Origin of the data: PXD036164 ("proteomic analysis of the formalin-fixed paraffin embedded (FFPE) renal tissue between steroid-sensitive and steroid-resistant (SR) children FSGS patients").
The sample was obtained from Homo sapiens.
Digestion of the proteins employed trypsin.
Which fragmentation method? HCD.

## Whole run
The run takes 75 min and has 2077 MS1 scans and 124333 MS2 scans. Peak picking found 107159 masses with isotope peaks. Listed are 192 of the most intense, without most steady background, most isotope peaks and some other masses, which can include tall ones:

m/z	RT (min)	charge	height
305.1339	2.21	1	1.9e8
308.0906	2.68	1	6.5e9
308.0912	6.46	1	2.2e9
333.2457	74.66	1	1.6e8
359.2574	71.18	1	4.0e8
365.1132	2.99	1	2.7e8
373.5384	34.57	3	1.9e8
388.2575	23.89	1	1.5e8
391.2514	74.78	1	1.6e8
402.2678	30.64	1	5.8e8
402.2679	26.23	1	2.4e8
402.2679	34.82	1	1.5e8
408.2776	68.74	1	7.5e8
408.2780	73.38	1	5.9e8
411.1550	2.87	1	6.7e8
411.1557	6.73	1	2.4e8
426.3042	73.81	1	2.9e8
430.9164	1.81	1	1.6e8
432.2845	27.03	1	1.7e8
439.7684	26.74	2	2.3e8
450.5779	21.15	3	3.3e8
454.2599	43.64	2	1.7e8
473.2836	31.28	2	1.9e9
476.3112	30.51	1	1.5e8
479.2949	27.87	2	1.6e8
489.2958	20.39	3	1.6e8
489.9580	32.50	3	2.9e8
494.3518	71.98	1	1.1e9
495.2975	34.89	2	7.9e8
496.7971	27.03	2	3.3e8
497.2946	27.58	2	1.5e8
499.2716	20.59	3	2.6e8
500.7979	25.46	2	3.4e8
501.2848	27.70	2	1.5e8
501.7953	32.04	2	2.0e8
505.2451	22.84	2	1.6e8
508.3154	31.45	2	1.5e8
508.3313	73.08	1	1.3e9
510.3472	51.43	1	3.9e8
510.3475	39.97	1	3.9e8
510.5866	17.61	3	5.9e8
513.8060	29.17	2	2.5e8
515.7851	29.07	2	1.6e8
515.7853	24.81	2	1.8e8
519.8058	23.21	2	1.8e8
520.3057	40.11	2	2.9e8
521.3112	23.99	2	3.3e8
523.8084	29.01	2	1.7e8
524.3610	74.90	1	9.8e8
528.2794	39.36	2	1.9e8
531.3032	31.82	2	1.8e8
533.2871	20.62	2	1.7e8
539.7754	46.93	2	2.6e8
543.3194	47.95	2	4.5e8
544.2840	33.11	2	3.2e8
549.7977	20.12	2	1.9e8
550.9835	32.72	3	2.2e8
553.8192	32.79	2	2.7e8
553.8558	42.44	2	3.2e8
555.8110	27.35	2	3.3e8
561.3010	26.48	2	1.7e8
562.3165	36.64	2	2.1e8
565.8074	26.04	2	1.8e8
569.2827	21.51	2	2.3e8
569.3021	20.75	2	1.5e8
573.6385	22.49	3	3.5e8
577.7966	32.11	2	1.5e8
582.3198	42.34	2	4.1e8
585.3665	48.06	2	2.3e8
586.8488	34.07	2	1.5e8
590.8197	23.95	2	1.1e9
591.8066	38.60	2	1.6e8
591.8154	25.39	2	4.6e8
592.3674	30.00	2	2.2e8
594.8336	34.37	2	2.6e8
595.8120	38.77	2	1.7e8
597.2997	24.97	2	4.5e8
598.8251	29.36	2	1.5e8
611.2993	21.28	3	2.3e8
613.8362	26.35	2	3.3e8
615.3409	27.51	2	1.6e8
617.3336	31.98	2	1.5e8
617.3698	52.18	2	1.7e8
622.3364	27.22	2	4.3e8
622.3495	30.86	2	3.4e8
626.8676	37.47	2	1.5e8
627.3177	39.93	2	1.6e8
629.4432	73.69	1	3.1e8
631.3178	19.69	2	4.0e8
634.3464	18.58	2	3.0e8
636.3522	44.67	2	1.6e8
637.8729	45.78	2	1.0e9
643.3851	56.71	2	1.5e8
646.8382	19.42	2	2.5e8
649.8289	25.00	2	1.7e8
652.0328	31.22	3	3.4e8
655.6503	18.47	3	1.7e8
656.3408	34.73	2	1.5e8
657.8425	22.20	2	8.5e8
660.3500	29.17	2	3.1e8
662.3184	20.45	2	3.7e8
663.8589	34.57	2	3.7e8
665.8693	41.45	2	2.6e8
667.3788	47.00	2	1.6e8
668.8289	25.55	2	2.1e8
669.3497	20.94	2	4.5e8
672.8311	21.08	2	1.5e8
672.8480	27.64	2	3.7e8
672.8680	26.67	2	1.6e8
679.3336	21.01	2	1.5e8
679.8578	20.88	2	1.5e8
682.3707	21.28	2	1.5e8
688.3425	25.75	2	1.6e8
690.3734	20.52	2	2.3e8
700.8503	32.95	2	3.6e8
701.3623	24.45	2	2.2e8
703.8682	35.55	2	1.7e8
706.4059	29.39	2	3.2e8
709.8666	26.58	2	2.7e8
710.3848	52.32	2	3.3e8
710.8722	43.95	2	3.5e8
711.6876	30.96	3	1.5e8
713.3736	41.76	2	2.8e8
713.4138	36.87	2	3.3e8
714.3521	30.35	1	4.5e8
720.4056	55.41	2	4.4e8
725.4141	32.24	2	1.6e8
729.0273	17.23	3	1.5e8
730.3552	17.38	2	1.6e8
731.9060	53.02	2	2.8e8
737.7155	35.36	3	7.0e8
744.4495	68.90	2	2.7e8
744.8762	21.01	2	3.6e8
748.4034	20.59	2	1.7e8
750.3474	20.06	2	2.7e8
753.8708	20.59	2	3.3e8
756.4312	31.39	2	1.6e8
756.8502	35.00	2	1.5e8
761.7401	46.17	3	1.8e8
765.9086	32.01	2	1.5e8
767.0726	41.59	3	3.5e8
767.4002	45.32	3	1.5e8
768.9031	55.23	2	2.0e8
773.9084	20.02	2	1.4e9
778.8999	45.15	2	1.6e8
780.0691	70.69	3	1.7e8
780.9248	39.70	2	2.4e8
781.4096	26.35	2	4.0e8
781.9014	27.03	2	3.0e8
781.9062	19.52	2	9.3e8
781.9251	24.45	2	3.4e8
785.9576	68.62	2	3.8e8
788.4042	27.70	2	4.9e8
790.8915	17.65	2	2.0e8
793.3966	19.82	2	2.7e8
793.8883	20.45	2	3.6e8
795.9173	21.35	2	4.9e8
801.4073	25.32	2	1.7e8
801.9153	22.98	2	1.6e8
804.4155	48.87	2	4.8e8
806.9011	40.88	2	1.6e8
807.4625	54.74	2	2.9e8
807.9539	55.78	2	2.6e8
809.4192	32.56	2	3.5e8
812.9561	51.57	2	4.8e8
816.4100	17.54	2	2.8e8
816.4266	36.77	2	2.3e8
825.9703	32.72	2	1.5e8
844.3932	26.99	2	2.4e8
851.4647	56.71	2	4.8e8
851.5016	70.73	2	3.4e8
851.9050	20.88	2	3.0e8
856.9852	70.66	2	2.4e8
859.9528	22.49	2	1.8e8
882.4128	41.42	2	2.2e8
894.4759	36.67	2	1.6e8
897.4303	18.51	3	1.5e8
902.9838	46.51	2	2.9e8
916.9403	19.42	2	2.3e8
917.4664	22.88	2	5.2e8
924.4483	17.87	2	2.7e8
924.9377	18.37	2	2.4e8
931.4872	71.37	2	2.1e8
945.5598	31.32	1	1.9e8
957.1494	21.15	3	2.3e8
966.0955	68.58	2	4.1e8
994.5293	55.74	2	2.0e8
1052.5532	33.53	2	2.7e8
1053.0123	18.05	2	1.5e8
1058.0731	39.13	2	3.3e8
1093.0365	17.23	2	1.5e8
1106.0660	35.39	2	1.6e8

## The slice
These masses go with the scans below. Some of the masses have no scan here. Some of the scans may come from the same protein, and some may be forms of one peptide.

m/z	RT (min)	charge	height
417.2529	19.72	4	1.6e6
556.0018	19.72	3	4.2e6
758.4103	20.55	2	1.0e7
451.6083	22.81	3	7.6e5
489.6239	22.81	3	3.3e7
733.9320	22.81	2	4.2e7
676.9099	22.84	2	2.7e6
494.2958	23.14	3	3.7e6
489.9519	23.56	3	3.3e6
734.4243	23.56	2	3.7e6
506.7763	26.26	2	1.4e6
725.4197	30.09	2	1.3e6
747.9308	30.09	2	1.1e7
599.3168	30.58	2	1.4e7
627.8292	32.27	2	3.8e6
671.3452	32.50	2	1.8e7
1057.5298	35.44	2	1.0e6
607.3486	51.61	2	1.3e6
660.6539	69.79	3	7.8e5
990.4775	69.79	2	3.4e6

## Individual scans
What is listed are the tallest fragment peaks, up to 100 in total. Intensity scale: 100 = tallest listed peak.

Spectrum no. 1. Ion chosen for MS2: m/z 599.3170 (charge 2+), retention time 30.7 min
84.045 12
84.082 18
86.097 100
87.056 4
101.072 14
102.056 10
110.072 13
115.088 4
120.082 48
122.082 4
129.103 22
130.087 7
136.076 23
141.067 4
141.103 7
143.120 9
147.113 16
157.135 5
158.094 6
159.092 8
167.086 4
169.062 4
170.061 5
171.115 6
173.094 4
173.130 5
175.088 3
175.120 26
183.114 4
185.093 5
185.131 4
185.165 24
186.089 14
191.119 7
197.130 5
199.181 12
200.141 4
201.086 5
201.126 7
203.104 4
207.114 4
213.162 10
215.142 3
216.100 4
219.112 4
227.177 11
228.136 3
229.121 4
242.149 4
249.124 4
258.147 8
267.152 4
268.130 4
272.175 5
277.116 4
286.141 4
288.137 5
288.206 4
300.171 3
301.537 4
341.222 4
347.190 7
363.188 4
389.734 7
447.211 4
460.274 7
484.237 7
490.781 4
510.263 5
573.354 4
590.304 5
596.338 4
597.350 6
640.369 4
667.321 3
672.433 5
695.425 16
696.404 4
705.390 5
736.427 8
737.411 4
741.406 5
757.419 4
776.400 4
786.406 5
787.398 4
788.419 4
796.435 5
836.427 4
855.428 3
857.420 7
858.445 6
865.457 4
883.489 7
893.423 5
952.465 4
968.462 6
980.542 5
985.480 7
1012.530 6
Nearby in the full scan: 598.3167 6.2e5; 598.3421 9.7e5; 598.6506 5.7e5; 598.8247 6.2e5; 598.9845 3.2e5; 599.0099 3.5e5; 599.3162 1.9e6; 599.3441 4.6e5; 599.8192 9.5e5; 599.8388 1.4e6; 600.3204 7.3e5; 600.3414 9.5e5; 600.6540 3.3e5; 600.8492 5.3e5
Ranked matches:
* ANFEYIIAEK | probable, 95%
Protein: Enoyl-CoA hydratase, mitochondrial (ECHS1, P30084)
What each peak is: 84.045 = Imm-E-H2O | 84.082 = Imm-K-NH3 | 86.097 = Imm-L/I | 87.056 = Imm-N | 102.056 = Imm-E | 120.082 = Imm-F | 129.103 = y1-H2O | 130.087 = y1-NH3 | 136.076 = Imm-Y | 147.113 = y1 | 158.094 = a2 | 169.062 = b2-NH3 | 186.089 = b2 | 258.147 = y2-H2O | 347.190 = y3 | 460.274 = y4 | 573.354 = y5 | 590.304 = p-H2O^2+ | 736.427 = y6 | 865.457 = y7 | 1012.530 = y8

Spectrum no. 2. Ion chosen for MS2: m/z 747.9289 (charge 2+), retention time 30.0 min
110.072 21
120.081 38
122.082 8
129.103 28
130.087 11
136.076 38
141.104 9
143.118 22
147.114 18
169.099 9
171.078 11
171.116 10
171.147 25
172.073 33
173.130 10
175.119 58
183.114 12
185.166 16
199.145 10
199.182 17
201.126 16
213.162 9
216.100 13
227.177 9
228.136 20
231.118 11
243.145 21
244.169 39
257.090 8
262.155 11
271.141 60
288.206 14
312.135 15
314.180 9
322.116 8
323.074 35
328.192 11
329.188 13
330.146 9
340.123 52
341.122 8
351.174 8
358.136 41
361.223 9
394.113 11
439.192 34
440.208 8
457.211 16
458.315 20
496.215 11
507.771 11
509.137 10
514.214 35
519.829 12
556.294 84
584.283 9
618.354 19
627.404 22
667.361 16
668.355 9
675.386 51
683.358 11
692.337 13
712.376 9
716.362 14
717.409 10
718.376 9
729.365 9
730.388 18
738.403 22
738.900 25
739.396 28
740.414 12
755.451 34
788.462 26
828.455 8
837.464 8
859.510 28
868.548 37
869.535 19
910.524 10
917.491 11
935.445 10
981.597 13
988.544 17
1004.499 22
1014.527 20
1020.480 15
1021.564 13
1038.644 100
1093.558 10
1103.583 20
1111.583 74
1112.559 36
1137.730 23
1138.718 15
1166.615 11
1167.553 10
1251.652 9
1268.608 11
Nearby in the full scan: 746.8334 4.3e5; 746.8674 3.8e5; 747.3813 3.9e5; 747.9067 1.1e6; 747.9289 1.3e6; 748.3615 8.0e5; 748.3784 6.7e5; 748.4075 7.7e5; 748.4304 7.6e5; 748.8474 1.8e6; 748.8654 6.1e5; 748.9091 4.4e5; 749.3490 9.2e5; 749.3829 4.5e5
Ranked matches:
* [+27.9949]-NNTVGLIQLNRPK | probable, 90%
Protein: Enoyl-CoA hydratase, mitochondrial (ECHS1, P30084)
What each peak is: 129.103 = y1-H2O | 130.087 = y1-NH3 | 147.114 = y1 | 244.169 = y2 | 257.090 = b2 | 330.146 = a3 | 340.123 = b3-H2O | 358.136 = b3 | 439.192 = b4-H2O | 457.211 = b4 | 496.215 = b5-H2O | 519.829 = y9^2+ | 627.404 = y5 | 739.396 = p-NH3^2+ | 740.414 = b7 | 755.451 = y6 | 868.548 = y7 | 1038.644 = y9 | 1137.730 = y10

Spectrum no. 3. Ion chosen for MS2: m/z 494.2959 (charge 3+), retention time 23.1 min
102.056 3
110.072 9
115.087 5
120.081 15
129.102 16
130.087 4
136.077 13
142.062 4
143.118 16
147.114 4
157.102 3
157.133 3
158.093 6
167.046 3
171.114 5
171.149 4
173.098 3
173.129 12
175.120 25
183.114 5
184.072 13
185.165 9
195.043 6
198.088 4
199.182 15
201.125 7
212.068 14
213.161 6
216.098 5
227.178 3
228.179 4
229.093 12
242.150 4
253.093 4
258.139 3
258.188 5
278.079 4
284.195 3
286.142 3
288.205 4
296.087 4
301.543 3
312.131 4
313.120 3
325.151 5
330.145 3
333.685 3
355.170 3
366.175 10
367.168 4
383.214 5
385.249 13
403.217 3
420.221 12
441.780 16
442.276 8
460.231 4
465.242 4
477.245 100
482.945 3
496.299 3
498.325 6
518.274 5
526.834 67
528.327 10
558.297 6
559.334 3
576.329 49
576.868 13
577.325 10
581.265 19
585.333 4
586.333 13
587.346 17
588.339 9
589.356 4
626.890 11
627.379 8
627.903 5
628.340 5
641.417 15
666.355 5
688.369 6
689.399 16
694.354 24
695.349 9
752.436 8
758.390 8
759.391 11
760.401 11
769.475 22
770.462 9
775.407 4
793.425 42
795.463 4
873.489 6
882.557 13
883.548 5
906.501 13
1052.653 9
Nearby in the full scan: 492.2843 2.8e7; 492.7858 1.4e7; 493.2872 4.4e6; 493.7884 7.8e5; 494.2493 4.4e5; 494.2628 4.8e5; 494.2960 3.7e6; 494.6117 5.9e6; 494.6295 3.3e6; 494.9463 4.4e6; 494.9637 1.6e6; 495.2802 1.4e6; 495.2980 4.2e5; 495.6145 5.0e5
Ranked matches:
* NNTVGLIQLNR[+14.0157]PK | favoured, 70%
* NNTVGLIQLNRPK[+14.0157] | outside chance, 10%
The site of the modification is ambiguous.
Protein: Enoyl-CoA hydratase, mitochondrial (ECHS1, P30084), if the peptide is right
What each peak is, taking the likeliest candidate: 129.102 = y1-H2O | 130.087 = y1-NH3 | 147.114 = y1 | 212.068 = b2-NH3 | 229.093 = b2 | 312.131 = b3-H2O | 313.120 = b3-NH3 | 330.145 = b3 | 441.780 = y7^2+ | 498.325 = y8^2+ | 526.834 = y9^2+ | 528.327 = y4 | 626.890 = y11^2+ | 641.417 = y5 | 752.436 = y6-NH3 | 769.475 = y6 | 882.557 = y7 | 1052.653 = y9

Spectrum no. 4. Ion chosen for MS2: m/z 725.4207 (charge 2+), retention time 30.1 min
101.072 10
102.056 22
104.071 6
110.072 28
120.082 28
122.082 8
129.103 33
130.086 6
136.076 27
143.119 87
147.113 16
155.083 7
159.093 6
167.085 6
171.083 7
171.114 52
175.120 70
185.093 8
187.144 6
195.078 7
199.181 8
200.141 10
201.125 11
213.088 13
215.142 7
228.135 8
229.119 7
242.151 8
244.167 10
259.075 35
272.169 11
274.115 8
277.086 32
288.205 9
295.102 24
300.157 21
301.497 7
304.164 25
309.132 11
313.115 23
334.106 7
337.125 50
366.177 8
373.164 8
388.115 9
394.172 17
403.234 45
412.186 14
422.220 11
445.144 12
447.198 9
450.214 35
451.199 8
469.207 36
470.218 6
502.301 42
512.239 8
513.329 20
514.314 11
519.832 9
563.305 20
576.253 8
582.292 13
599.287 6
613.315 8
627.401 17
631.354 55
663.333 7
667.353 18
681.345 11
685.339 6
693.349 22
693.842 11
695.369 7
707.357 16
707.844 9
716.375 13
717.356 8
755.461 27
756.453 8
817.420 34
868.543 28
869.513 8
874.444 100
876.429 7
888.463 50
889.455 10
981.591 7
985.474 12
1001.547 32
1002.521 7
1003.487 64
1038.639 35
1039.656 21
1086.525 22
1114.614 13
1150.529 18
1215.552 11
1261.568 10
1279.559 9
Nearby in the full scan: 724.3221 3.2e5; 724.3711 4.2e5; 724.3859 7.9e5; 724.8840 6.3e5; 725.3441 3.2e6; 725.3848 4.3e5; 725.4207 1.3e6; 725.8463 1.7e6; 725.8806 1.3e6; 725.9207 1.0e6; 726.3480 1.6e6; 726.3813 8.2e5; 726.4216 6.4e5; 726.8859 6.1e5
Ranked matches:
* N[-17.0265]NTVGLIQLNRPK | outside chance, 35%
* NN[-17.0265]TVGLIQLNRPK | outside chance, 35%
The site of the modification is ambiguous.
Protein: Enoyl-CoA hydratase, mitochondrial (ECHS1, P30084), if the peptide is right
What each peak is, taking the likeliest candidate: 101.072 = Imm-Q | 129.103 = y1-H2O | 130.086 = y1-NH3 | 147.113 = y1 | 244.167 = y2 | 295.102 = b3-H2O | 313.115 = b3 | 394.172 = b4-H2O | 412.186 = b4 | 451.199 = b5-H2O | 469.207 = b5 | 514.314 = y4 | 519.832 = y9^2+ | 582.292 = b6 | 627.401 = y5 | 695.369 = b7 | 755.461 = y6 | 868.543 = y7 | 1038.639 = y9

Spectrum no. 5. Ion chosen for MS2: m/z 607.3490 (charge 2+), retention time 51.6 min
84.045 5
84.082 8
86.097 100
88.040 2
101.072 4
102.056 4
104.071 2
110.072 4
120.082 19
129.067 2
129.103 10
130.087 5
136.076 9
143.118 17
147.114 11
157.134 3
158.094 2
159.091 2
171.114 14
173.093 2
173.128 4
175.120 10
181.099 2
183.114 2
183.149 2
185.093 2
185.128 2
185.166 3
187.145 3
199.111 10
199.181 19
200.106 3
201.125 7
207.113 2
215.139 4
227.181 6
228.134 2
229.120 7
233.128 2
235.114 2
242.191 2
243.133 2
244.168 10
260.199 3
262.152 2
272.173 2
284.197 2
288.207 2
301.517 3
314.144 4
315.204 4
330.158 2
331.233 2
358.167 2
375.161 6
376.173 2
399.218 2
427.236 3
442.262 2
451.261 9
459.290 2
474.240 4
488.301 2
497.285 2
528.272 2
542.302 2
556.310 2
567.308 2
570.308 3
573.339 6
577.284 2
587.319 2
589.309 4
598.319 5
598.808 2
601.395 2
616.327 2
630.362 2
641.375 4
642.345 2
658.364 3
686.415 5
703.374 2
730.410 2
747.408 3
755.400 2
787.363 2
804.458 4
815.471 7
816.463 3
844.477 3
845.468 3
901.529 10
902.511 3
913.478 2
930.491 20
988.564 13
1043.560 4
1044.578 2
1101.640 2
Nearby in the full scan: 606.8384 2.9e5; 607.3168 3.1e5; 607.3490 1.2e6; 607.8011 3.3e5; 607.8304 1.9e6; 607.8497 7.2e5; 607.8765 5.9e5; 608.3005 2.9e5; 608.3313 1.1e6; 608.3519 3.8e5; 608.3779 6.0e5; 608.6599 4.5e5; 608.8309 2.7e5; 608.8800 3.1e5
Ranked matches:
* GLIDELNQALK | secure, 99%
Protein: Enoyl-CoA hydratase, mitochondrial (ECHS1, P30084)
What each peak is: 84.045 = Imm-E-H2O | 84.082 = Imm-K-NH3 | 86.097 = Imm-L/I | 88.040 = Imm-D | 101.072 = Imm-Q | 102.056 = Imm-E | 129.103 = y1-H2O | 130.087 = y1-NH3 | 143.118 = a2 | 147.114 = y1 | 157.134 = internal AL-CO | 171.114 = b2 | 185.128 = internal AL | 200.106 = internal QA | 201.125 = internal ID-CO | 215.139 = internal EL-CO | 228.134 = internal LN | 229.120 = internal ID | 243.133 = internal EL | 260.199 = y2 | 284.197 = b3 | 314.144 = internal NQA | 331.233 = y3 | 399.218 = b4 | 442.262 = y4-NH3 | 459.290 = y4 | 528.272 = b5 | 556.310 = y5-NH3 | 570.308 = y10-NH3^2+ | 573.339 = y5 | 686.415 = y6 | 755.400 = b7 | 815.471 = y7 | 913.478 = y8-NH3 | 930.491 = y8 | 1043.560 = y9

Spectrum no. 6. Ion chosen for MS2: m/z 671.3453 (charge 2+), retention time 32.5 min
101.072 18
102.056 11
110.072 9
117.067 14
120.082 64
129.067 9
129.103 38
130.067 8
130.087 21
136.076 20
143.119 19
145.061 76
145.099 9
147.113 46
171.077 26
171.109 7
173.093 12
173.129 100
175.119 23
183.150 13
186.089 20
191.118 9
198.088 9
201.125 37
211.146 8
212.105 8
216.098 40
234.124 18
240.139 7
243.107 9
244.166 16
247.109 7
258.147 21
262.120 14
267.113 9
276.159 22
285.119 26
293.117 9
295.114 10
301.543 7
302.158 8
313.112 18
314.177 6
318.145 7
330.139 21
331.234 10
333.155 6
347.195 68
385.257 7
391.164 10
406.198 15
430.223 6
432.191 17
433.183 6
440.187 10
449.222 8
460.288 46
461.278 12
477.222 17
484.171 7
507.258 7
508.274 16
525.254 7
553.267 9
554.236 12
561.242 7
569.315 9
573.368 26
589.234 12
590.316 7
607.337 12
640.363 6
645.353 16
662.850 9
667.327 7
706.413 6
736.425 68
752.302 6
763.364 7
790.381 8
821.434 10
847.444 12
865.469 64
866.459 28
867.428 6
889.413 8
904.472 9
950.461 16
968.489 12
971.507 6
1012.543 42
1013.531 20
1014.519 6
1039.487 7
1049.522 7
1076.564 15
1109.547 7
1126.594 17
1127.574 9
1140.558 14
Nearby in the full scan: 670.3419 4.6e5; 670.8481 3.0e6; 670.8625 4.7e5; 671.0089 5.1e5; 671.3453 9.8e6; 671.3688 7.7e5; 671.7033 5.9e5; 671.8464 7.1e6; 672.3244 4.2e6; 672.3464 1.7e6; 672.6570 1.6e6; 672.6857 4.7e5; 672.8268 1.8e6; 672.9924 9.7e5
Relative to scan 1, this peptide measures about 144.06 Da heavier. Shared peaks include that scan's y1, y3, y5, y6, y7 and y8. Shifted by that mass: that scan's b2 to 330.139 (b4 here).
Ranked matches:
* SGANFEYIIAEK | secure, 99%
Protein: Enoyl-CoA hydratase, mitochondrial (ECHS1, P30084)
What each peak is: 101.072 = internal GA-CO | 102.056 = Imm-E | 117.067 = a2 | 120.082 = Imm-F | 129.067 = internal GA | 129.103 = y1-H2O | 130.087 = y1-NH3 | 136.076 = Imm-Y | 145.061 = b2 | 147.113 = y1 | 186.089 = internal AN | 198.088 = b3-H2O | 216.098 = b3 | 234.124 = internal NF-CO | 258.147 = y2-H2O | 262.120 = internal NF | 276.159 = y2 | 293.117 = internal EY | 313.112 = b4-NH3 | 330.139 = b4 | 333.155 = internal ANF | 347.195 = y3 | 391.164 = internal NFE | 406.198 = internal EYI | 440.187 = internal FEY | 461.278 = internal YIIA | 553.267 = internal FEYI | 573.368 = y5 | 589.234 = b6-NH3 | 590.316 = y10-H2O^2+ | 736.425 = y6 | 752.302 = b7-NH3 | 847.444 = y7-H2O | 865.469 = y7 | 1012.543 = y8 | 1109.547 = y9-NH3 | 1126.594 = y9

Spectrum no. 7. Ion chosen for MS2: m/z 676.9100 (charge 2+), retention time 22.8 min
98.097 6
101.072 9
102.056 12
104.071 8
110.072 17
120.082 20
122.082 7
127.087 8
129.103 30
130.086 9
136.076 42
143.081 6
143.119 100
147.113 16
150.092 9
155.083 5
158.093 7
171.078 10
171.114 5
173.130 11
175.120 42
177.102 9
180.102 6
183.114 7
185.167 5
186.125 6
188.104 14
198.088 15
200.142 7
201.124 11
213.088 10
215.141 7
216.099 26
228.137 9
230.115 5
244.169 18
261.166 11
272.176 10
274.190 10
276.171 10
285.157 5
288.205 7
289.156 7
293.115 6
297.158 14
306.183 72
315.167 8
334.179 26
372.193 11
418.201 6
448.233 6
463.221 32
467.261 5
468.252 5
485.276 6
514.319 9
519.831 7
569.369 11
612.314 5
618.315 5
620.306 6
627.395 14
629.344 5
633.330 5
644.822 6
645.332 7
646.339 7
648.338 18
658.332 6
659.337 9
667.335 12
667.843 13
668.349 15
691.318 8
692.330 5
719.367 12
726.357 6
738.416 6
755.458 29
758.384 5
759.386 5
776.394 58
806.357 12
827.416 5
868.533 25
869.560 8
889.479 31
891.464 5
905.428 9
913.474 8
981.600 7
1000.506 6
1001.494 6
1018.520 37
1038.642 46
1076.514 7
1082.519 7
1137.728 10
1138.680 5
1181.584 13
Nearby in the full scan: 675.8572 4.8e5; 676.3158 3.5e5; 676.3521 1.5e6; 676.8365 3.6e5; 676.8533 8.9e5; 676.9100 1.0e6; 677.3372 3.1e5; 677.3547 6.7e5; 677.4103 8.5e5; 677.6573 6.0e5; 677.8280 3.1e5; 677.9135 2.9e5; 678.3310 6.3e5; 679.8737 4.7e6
Compared with scan 2, this peptide measures about 142.04 Da lighter. Shared peaks include scan 2's y1, y2, y5, y6, y7, y9, y9^2+ and y10. Moved by the same mass: that scan's b3 to 216.099 (b2 here), b4 to 315.167 (b3 here).
Ranked matches:
* NTVGLIQLNRPK | secure, 99%
Protein: Enoyl-CoA hydratase, mitochondrial (ECHS1, P30084)
What each peak is: 101.072 = Imm-Q | 129.103 = y1-H2O | 130.086 = y1-NH3 | 147.113 = y1 | 188.104 = a2 | 198.088 = b2-H2O | 216.099 = b2 | 244.169 = y2 | 297.158 = b3-H2O | 315.167 = b3 | 372.193 = b4 | 467.261 = b5-H2O | 468.252 = b5-NH3 | 485.276 = b5 | 514.319 = y4 | 519.831 = y9^2+ | 569.369 = y10^2+ | 627.395 = y5 | 738.416 = y6-NH3 | 755.458 = y6 | 868.533 = y7 | 1038.642 = y9 | 1137.728 = y10

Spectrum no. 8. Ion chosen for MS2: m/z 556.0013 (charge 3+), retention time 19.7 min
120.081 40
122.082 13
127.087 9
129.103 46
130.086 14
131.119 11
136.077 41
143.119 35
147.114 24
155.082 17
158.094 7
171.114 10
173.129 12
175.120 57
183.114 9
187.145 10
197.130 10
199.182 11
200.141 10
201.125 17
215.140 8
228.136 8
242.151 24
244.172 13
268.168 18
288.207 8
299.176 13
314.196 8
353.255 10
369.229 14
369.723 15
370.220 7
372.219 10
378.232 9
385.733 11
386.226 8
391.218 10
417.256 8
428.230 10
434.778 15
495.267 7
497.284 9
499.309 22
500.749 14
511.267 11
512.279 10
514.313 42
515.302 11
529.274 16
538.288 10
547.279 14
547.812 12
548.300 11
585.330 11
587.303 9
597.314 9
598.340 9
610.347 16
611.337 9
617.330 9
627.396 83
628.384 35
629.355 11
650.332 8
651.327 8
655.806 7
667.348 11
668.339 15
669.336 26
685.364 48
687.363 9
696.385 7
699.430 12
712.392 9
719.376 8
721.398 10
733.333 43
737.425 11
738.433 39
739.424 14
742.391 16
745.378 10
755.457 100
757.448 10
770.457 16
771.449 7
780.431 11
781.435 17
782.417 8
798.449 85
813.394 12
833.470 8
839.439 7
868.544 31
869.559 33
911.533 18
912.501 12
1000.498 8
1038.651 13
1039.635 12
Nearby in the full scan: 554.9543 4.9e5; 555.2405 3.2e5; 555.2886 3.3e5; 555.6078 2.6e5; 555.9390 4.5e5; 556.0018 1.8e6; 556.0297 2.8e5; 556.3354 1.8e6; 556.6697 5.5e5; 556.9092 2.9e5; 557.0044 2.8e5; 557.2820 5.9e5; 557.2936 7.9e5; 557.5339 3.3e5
Against scan 7, the neutral mass is about 313.18 Da heavier. Shared peaks include that scan's y1, y4, y5, y6, y7 and y9. Moved by the same mass: scan 7's b2 to 529.274 (b5 here), b4 to 685.364 (b7 here), b5 to 798.449 (b8 here).
Ranked matches:
* GK[+14.0157]NNTVGLIQLNRPK | probable, 90%
Protein: Enoyl-CoA hydratase, mitochondrial (ECHS1, P30084)
What each peak is: 129.103 = y1-H2O | 130.086 = y1-NH3 | 147.114 = y1 | 183.114 = b2-NH3 | 200.141 = b2 | 314.196 = y5^2+ | 369.723 = y6-NH3^2+ | 378.232 = y6^2+ | 391.218 = b8-NH3^2+ | 428.230 = b4 | 434.778 = y7^2+ | 497.284 = y4-NH3 | 511.267 = b5-H2O | 514.313 = y4 | 529.274 = b5 | 627.396 = y5 | 667.348 = b7-H2O | 668.339 = b7-NH3 | 685.364 = b7 | 738.433 = y6-NH3 | 755.457 = y6 | 770.457 = a8 | 780.431 = b8-H2O | 781.435 = b8-NH3 | 798.449 = b8 | 868.544 = y7 | 911.533 = b9 | 1038.651 = y9

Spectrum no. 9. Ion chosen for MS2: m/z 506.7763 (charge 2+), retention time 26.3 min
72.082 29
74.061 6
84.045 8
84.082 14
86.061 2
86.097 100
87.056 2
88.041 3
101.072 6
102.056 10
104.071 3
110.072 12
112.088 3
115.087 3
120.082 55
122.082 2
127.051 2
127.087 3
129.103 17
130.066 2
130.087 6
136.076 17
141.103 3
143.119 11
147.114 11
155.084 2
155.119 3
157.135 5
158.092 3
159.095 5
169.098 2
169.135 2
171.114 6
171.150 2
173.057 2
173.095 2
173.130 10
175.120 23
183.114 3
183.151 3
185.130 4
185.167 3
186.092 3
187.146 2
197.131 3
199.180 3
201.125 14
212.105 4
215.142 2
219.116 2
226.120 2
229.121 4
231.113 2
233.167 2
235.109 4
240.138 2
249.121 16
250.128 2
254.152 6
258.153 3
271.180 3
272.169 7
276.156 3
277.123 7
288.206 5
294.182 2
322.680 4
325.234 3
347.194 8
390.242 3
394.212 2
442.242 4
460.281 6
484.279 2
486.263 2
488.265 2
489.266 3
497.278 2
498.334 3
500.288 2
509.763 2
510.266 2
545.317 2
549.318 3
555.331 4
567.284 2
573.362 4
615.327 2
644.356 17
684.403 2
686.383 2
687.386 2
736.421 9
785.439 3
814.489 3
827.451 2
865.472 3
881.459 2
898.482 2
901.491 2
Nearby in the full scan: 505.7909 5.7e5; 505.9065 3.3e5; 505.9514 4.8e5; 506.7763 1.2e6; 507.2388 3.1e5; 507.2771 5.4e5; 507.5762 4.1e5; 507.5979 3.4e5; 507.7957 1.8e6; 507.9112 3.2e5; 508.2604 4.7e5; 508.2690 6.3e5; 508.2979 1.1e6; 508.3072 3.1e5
Relative to scan 1, this peptide measures about 185.08 Da lighter. Shared peaks include that scan's y1, y3, y4, y5, y6 and y7.
Ranked matches:
* FEYIIAEK | probable, 95%
Protein: Enoyl-CoA hydratase, mitochondrial (ECHS1, P30084)
What each peak is: 84.045 = Imm-E-H2O | 84.082 = Imm-K-NH3 | 86.097 = Imm-L/I | 102.056 = Imm-E | 120.082 = Imm-F | 129.103 = y1-H2O | 130.087 = y1-NH3 | 136.076 = Imm-Y | 147.114 = y1 | 249.121 = a2 | 276.156 = y2 | 277.123 = b2 | 347.194 = y3 | 390.242 = internal YII | 460.281 = y4 | 573.362 = y5 | 736.421 = y6 | 865.472 = y7

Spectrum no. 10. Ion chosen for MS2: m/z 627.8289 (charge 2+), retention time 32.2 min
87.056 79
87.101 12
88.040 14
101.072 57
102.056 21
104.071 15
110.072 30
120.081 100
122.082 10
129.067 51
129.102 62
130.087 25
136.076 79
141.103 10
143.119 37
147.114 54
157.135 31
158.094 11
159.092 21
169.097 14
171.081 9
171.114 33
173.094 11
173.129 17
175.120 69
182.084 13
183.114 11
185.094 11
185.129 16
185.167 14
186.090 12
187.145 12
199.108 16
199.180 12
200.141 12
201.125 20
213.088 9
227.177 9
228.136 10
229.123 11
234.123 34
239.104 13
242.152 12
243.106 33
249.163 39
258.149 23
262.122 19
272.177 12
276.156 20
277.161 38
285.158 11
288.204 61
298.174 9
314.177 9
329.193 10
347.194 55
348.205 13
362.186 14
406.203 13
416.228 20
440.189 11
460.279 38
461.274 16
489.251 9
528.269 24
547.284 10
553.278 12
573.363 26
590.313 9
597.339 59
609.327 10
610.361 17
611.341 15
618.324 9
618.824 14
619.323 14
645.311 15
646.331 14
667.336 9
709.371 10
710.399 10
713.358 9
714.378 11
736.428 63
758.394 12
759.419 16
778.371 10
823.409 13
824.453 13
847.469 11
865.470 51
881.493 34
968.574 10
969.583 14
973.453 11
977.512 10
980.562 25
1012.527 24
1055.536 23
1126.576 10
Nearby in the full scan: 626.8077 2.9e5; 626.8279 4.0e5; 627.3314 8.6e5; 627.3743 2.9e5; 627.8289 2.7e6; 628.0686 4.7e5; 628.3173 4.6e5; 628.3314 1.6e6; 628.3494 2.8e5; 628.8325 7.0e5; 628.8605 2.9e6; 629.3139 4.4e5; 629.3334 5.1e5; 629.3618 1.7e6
Compared with scan 1, this peptide measures about 57.02 Da heavier. Recurring here: scan 1's y1, y3, y4, y5, y6, y7 and y8. Moved by the same mass: scan 1's b2 to 243.106 (b3 here).
Ranked matches:
* GANFEYIIAEK | secure, 99%
Protein: Enoyl-CoA hydratase, mitochondrial (ECHS1, P30084)
What each peak is: 87.056 = Imm-N | 101.072 = a2 | 102.056 = Imm-E | 120.081 = Imm-F | 129.067 = b2 | 129.102 = y1-H2O | 130.087 = y1-NH3 | 136.076 = Imm-Y | 147.114 = y1 | 243.106 = b3 | 258.149 = y2-H2O | 276.156 = y2 | 347.194 = y3 | 460.279 = y4 | 461.274 = internal YIIA | 573.363 = y5 | 590.313 = y10-H2O^2+ | 618.824 = p-H2O^2+ | 619.323 = p-H2O^2+ isotope | 736.428 = y6 | 847.469 = y7-H2O | 865.470 = y7 | 1012.527 = y8 | 1126.576 = y9

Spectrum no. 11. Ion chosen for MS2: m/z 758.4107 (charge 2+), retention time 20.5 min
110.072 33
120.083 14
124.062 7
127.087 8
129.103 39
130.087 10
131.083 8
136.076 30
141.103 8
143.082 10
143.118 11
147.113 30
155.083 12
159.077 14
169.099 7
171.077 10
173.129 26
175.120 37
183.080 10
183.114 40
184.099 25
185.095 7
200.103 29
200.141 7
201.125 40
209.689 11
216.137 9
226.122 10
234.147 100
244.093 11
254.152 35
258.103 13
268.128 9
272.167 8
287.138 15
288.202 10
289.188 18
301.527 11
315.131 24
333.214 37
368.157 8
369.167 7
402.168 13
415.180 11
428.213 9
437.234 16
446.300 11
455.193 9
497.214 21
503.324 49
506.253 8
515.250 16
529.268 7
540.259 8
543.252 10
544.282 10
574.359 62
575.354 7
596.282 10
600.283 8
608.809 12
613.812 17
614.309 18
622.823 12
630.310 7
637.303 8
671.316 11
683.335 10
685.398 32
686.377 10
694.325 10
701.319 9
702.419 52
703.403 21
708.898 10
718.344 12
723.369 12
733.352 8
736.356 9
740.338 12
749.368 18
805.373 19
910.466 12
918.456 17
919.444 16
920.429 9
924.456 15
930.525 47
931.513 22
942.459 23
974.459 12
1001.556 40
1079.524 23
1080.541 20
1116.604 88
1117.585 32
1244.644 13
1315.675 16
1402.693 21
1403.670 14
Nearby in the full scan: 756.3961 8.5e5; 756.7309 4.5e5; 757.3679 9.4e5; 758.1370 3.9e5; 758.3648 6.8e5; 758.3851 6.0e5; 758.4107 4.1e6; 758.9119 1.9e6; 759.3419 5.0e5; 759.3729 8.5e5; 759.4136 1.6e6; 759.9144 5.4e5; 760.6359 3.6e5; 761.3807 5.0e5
Ranked matches:
* ISAQDAK[+100.0160]QAGLVSK | probable, 90%
Protein: Enoyl-CoA hydratase, mitochondrial (ECHS1, P30084)
What each peak is: 129.103 = y1-H2O | 130.087 = y1-NH3 | 131.083 = internal SA-CO | 147.113 = y1 | 159.077 = internal SA | 173.129 = a2 | 183.114 = b2-H2O | 200.103 = internal AQ | 201.125 = b2 | 216.137 = y2-H2O | 234.147 = y2 | 244.093 = internal QD | 254.152 = b3-H2O | 272.167 = b3 | 287.138 = internal SAQ | 315.131 = internal AQD | 333.214 = y3 | 428.213 = internal AK[+100.0160]Q | 446.300 = y4 | 503.324 = y5 | 515.250 = b5 | 574.359 = y6 | 614.309 = y11-NH3^2+ | 622.823 = y11^2+ | 685.398 = y7-NH3 | 702.419 = y7 | 924.456 = b8-H2O | 930.525 = y8 | 942.459 = b8 | 1001.556 = y9 | 1116.604 = y10 | 1244.644 = y11 | 1315.675 = y12

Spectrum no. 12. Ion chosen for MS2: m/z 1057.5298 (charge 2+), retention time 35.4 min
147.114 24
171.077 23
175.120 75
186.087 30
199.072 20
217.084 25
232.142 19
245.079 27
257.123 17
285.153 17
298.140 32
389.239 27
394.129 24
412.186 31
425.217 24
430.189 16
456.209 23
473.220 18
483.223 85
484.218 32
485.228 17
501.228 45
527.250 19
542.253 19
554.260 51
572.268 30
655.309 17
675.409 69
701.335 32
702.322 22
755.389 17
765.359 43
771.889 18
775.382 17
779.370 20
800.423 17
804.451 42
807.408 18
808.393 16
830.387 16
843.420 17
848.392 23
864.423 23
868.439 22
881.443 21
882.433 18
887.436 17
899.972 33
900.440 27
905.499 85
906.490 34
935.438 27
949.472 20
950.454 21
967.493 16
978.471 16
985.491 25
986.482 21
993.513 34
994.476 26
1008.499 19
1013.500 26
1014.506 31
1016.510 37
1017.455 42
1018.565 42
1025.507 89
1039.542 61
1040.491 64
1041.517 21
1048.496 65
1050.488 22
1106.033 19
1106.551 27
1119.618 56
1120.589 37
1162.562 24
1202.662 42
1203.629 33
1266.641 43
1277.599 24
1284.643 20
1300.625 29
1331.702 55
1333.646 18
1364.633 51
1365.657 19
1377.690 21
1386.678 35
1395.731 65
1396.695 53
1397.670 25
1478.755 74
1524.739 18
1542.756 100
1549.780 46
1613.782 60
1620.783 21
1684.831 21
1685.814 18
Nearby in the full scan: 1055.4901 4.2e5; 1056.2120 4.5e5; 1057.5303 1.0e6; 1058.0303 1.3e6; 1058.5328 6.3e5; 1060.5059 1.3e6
Ranked matches:
* ESVNAAFEM[+15.9949]TLTEGSK[+14.0157]LEK | probable, 85%
Protein: Enoyl-CoA hydratase, mitochondrial (ECHS1, P30084)
What each peak is: 147.114 = y1 | 199.072 = b2-H2O | 217.084 = b2 | 257.123 = internal NAA | 285.153 = internal VNA | 298.140 = b3-H2O | 389.239 = y3 | 412.186 = b4-H2O | 430.189 = b4 | 483.223 = b5-H2O | 501.228 = b5 | 554.260 = b6-H2O | 572.268 = b6 | 675.409 = y6 | 701.335 = b7-H2O | 702.322 = b7-NH3 | 771.889 = y13^2+ | 804.451 = y7 | 807.408 = y14^2+ | 848.392 = b8 | 905.499 = y8 | 949.472 = y17^2+ | 1018.565 = y9 | 1048.496 = p-H2O^2+ | 1119.618 = y10 | 1202.662 = y11-CH4SO | 1266.641 = y11 | 1331.702 = y12-CH4SO | 1377.690 = y12-H2O | 1395.731 = y12 | 1524.739 = y13-H2O | 1542.756 = y13 | 1613.782 = y14 | 1684.831 = y15

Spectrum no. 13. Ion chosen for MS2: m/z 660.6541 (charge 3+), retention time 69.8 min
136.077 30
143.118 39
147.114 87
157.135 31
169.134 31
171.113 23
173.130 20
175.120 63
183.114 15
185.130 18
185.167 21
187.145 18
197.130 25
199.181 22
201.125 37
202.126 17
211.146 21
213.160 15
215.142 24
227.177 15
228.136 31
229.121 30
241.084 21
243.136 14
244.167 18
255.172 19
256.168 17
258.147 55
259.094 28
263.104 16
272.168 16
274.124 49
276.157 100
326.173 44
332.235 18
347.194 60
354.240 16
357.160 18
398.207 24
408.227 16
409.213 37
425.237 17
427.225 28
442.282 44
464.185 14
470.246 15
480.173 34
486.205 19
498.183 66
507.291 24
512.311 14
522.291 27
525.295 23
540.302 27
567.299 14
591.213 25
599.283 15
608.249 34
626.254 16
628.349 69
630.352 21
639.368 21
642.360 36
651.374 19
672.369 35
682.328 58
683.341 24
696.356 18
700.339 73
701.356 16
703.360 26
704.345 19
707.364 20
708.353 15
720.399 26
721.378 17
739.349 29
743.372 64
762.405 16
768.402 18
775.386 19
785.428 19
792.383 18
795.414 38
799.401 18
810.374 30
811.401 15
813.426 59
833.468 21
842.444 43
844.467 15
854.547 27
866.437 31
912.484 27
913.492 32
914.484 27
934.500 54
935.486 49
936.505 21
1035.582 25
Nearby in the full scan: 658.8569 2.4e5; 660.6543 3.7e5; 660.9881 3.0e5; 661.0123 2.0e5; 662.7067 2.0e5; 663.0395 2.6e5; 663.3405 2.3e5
Ranked matches:
* IC[+57.0215]PVETLVEEAIQC[+47.9847]AEK | probable, 90%
Protein: Enoyl-CoA hydratase, mitochondrial (ECHS1, P30084)
What each peak is: 147.114 = y1 | 241.084 = y4-NH3^2+ | 258.147 = y2-H2O | 274.124 = b2 | 276.157 = y2 | 326.173 = internal PVE | 347.194 = y3 | 357.160 = internal C[+57.0215]PV | 464.185 = internal AIQC[+47.9847] | 470.246 = b4 | 480.173 = y4-H2O | 486.205 = internal C[+57.0215]PVE | 498.183 = y4 | 540.302 = internal PVETL | 599.283 = b5 | 608.249 = y5-H2O | 626.254 = y5 | 682.328 = b6-H2O | 700.339 = b6 | 785.428 = a7 | 795.414 = b7-H2O | 810.374 = y7 | 813.426 = b7 | 912.484 = b8

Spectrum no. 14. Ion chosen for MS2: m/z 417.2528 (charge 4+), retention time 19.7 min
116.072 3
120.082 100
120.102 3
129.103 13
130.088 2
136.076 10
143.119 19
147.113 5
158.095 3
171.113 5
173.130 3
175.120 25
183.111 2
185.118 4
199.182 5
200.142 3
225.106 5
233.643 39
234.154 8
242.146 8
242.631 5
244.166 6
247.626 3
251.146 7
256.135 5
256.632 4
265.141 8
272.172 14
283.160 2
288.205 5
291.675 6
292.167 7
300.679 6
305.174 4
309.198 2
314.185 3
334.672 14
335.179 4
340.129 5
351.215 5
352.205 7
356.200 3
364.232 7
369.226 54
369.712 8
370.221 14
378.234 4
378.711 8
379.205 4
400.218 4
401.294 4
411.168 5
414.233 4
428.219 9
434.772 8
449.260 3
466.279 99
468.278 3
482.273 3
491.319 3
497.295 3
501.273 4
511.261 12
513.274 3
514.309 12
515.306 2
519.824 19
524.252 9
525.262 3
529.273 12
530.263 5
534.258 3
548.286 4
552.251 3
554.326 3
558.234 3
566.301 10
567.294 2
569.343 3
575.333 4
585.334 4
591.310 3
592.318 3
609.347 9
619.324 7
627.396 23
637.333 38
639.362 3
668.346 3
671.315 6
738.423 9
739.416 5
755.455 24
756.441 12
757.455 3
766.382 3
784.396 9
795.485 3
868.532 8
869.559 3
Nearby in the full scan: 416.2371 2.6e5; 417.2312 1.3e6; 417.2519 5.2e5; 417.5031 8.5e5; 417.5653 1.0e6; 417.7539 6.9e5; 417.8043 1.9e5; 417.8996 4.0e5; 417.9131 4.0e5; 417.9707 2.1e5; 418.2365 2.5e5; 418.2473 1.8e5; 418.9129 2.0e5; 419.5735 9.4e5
The same neutral mass as scan 8, at another charge and at about the same time. Shared peaks include that scan's b5, y1, y4, y5, y6, y6^2+, y7 and y7^2+.
Ranked matches:
* GK[+14.0157]NNTVGLIQLNRPK | probable, 85%
Protein: Enoyl-CoA hydratase, mitochondrial (ECHS1, P30084)
What each peak is: 129.103 = y1-H2O | 130.088 = y1-NH3 | 147.113 = y1 | 183.111 = b2-NH3 | 200.142 = b2 | 244.166 = y2 | 256.135 = b5-H2O^2+ | 256.632 = b5-NH3^2+ | 265.141 = b5^2+ | 314.185 = b3 | 334.672 = b7-NH3^2+ | 369.712 = y6-NH3^2+ | 378.234 = y6^2+ | 428.219 = b4 | 434.772 = y7^2+ | 491.319 = y8^2+ | 511.261 = b5-H2O | 514.309 = y4 | 519.824 = y9^2+ | 529.273 = b5 | 627.396 = y5 | 668.346 = b7-NH3 | 738.423 = y6-NH3 | 755.455 = y6 | 868.532 = y7

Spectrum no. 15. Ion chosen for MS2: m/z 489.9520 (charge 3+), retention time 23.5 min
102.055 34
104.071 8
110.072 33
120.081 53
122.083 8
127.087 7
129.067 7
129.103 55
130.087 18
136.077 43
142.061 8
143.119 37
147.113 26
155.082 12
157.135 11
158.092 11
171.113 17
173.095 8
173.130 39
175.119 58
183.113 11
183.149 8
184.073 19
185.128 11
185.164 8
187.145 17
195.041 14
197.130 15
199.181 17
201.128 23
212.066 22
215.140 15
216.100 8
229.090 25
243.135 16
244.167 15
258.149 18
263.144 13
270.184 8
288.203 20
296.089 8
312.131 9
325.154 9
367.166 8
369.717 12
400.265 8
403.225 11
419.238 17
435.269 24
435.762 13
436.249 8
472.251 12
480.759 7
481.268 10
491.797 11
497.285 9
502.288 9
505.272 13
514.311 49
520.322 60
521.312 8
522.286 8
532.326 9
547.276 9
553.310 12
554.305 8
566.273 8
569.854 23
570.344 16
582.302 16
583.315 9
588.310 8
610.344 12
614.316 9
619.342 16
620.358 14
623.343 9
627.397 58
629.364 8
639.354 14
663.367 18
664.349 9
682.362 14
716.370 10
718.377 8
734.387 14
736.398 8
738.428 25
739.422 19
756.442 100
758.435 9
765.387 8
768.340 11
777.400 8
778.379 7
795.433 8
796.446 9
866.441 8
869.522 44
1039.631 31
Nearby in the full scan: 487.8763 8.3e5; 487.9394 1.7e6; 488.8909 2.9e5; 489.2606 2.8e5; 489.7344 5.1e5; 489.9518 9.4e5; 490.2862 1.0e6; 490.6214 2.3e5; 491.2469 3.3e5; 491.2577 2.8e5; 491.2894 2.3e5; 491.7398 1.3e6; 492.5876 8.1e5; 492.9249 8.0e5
Against scan 2, this peptide measures about 27.01 Da lighter. Recurring here: scan 2's y1, y2 and y5.
Ranked matches:
* NNTVGLIQ[+0.9840]LNRPK | secure, 99%
Protein: Enoyl-CoA hydratase, mitochondrial (ECHS1, P30084)
What each peak is: 129.103 = y1-H2O | 130.087 = y1-NH3 | 147.113 = y1 | 212.066 = b2-NH3 | 229.090 = b2 | 244.167 = y2 | 270.184 = internal VGL | 312.131 = b3-H2O | 400.265 = y3 | 435.269 = y7^2+ | 497.285 = y4-NH3 | 514.311 = y4 | 520.322 = y9^2+ | 569.854 = y10^2+ | 627.397 = y5 | 739.422 = y6-NH3 | 756.442 = y6 | 869.522 = y7 | 1039.631 = y9

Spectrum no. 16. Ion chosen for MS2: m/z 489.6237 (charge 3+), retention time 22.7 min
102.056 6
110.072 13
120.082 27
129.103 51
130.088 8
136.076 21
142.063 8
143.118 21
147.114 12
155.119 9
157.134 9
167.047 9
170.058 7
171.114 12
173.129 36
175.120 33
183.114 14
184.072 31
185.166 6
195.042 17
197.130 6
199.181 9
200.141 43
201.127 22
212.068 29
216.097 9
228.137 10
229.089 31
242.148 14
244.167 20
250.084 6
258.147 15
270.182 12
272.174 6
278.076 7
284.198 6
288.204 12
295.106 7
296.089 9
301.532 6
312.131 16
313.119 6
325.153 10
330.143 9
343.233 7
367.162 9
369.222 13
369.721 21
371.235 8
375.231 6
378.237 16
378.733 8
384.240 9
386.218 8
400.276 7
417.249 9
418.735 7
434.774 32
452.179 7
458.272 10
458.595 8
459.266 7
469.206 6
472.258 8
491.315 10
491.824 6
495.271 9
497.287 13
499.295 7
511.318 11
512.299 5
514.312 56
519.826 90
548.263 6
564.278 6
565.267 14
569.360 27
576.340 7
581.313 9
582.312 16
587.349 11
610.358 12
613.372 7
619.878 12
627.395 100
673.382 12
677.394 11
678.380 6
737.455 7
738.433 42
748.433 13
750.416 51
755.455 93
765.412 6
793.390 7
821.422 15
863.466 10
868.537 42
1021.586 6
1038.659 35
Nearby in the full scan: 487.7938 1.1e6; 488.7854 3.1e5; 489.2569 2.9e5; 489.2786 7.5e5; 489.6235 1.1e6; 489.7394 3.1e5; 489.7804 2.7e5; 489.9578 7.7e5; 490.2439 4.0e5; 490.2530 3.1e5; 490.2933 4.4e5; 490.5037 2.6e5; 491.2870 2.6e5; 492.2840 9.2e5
Against scan 15, this peptide measures about 0.98 Da lighter. Recurring here: that scan's y1, y2, y4 and y5. Moved by the same mass, divided by the ion's charge: scan 15's y6 to 755.455, y7 to 868.537, y7^2+ to 434.774, y9 to 1038.659, y9^2+ to 519.826.
Ranked matches:
* NNTVGLIQLNRPK | secure, 99%
Protein: Enoyl-CoA hydratase, mitochondrial (ECHS1, P30084)
What each peak is: 129.103 = y1-H2O | 130.088 = y1-NH3 | 143.118 = internal GL-CO | 147.114 = y1 | 171.114 = internal GL | 200.141 = internal LN-CO | 212.068 = b2-NH3 | 216.097 = internal NT | 228.137 = internal LN | 244.167 = y2 | 258.147 = internal TVG | 270.182 = internal VGL | 284.198 = internal GLI | 312.131 = b3-H2O | 313.119 = b3-NH3 | 330.143 = b3 | 369.721 = y6-NH3^2+ | 378.237 = y6^2+ | 384.240 = internal LNR | 434.774 = y7^2+ | 469.206 = b5-NH3 | 491.315 = y8^2+ | 497.287 = y4-NH3 | 511.318 = y9-NH3^2+ | 512.299 = internal QLNR | 514.312 = y4 | 519.826 = y9^2+ | 569.360 = y10^2+ | 581.313 = b6-H2O | 619.878 = y11^2+ | 627.395 = y5 | 738.433 = y6-NH3 | 755.455 = y6 | 868.537 = y7 | 1038.659 = y9

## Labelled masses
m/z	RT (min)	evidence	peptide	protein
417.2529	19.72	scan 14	GK[+14.0157]NNTVGLIQLNRPK	ECHS1
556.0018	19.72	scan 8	GK[+14.0157]NNTVGLIQLNRPK	ECHS1
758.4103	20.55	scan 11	ISAQDAK[+100.0160]QAGLVSK	ECHS1
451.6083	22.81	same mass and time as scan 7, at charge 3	NTVGLIQLNRPK	ECHS1
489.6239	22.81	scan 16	NNTVGLIQLNRPK	ECHS1
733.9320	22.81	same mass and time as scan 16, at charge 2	NNTVGLIQLNRPK	ECHS1
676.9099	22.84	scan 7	NTVGLIQLNRPK	ECHS1
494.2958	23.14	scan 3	NNTVGLIQLNR[+14.0157]PK (uncertain)	ECHS1, if the peptide is right
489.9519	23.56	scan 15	NNTVGLIQ[+0.9840]LNRPK	ECHS1
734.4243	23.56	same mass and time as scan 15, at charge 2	NNTVGLIQ[+0.9840]LNRPK	ECHS1
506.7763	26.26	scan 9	FEYIIAEK	ECHS1
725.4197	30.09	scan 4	N[-17.0265]NTVGLIQLNRPK (only a guess)	ECHS1, if the peptide is right
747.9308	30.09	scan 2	[+27.9949]-NNTVGLIQLNRPK	ECHS1
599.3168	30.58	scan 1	ANFEYIIAEK	ECHS1
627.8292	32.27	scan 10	GANFEYIIAEK	ECHS1
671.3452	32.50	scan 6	SGANFEYIIAEK	ECHS1
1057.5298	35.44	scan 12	ESVNAAFEM[+15.9949]TLTEGSK[+14.0157]LEK	ECHS1
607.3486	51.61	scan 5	GLIDELNQALK	ECHS1
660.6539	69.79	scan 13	IC[+57.0215]PVETLVEEAIQC[+47.9847]AEK	ECHS1
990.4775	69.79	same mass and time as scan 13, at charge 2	IC[+57.0215]PVETLVEEAIQC[+47.9847]AEK	ECHS1

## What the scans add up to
- Scans 1, 2, 5, 6, 7, 8, 9, 10, 11, 12, 13, 14, 15 and 16: 11 peptides of Enoyl-CoA hydratase, mitochondrial (ECHS1, P30084). These scans cover residues 29-40, 42-56, 64-74, 198-228 and 242-260 of its 290 residues. Scans 3 and 4 may belong here too.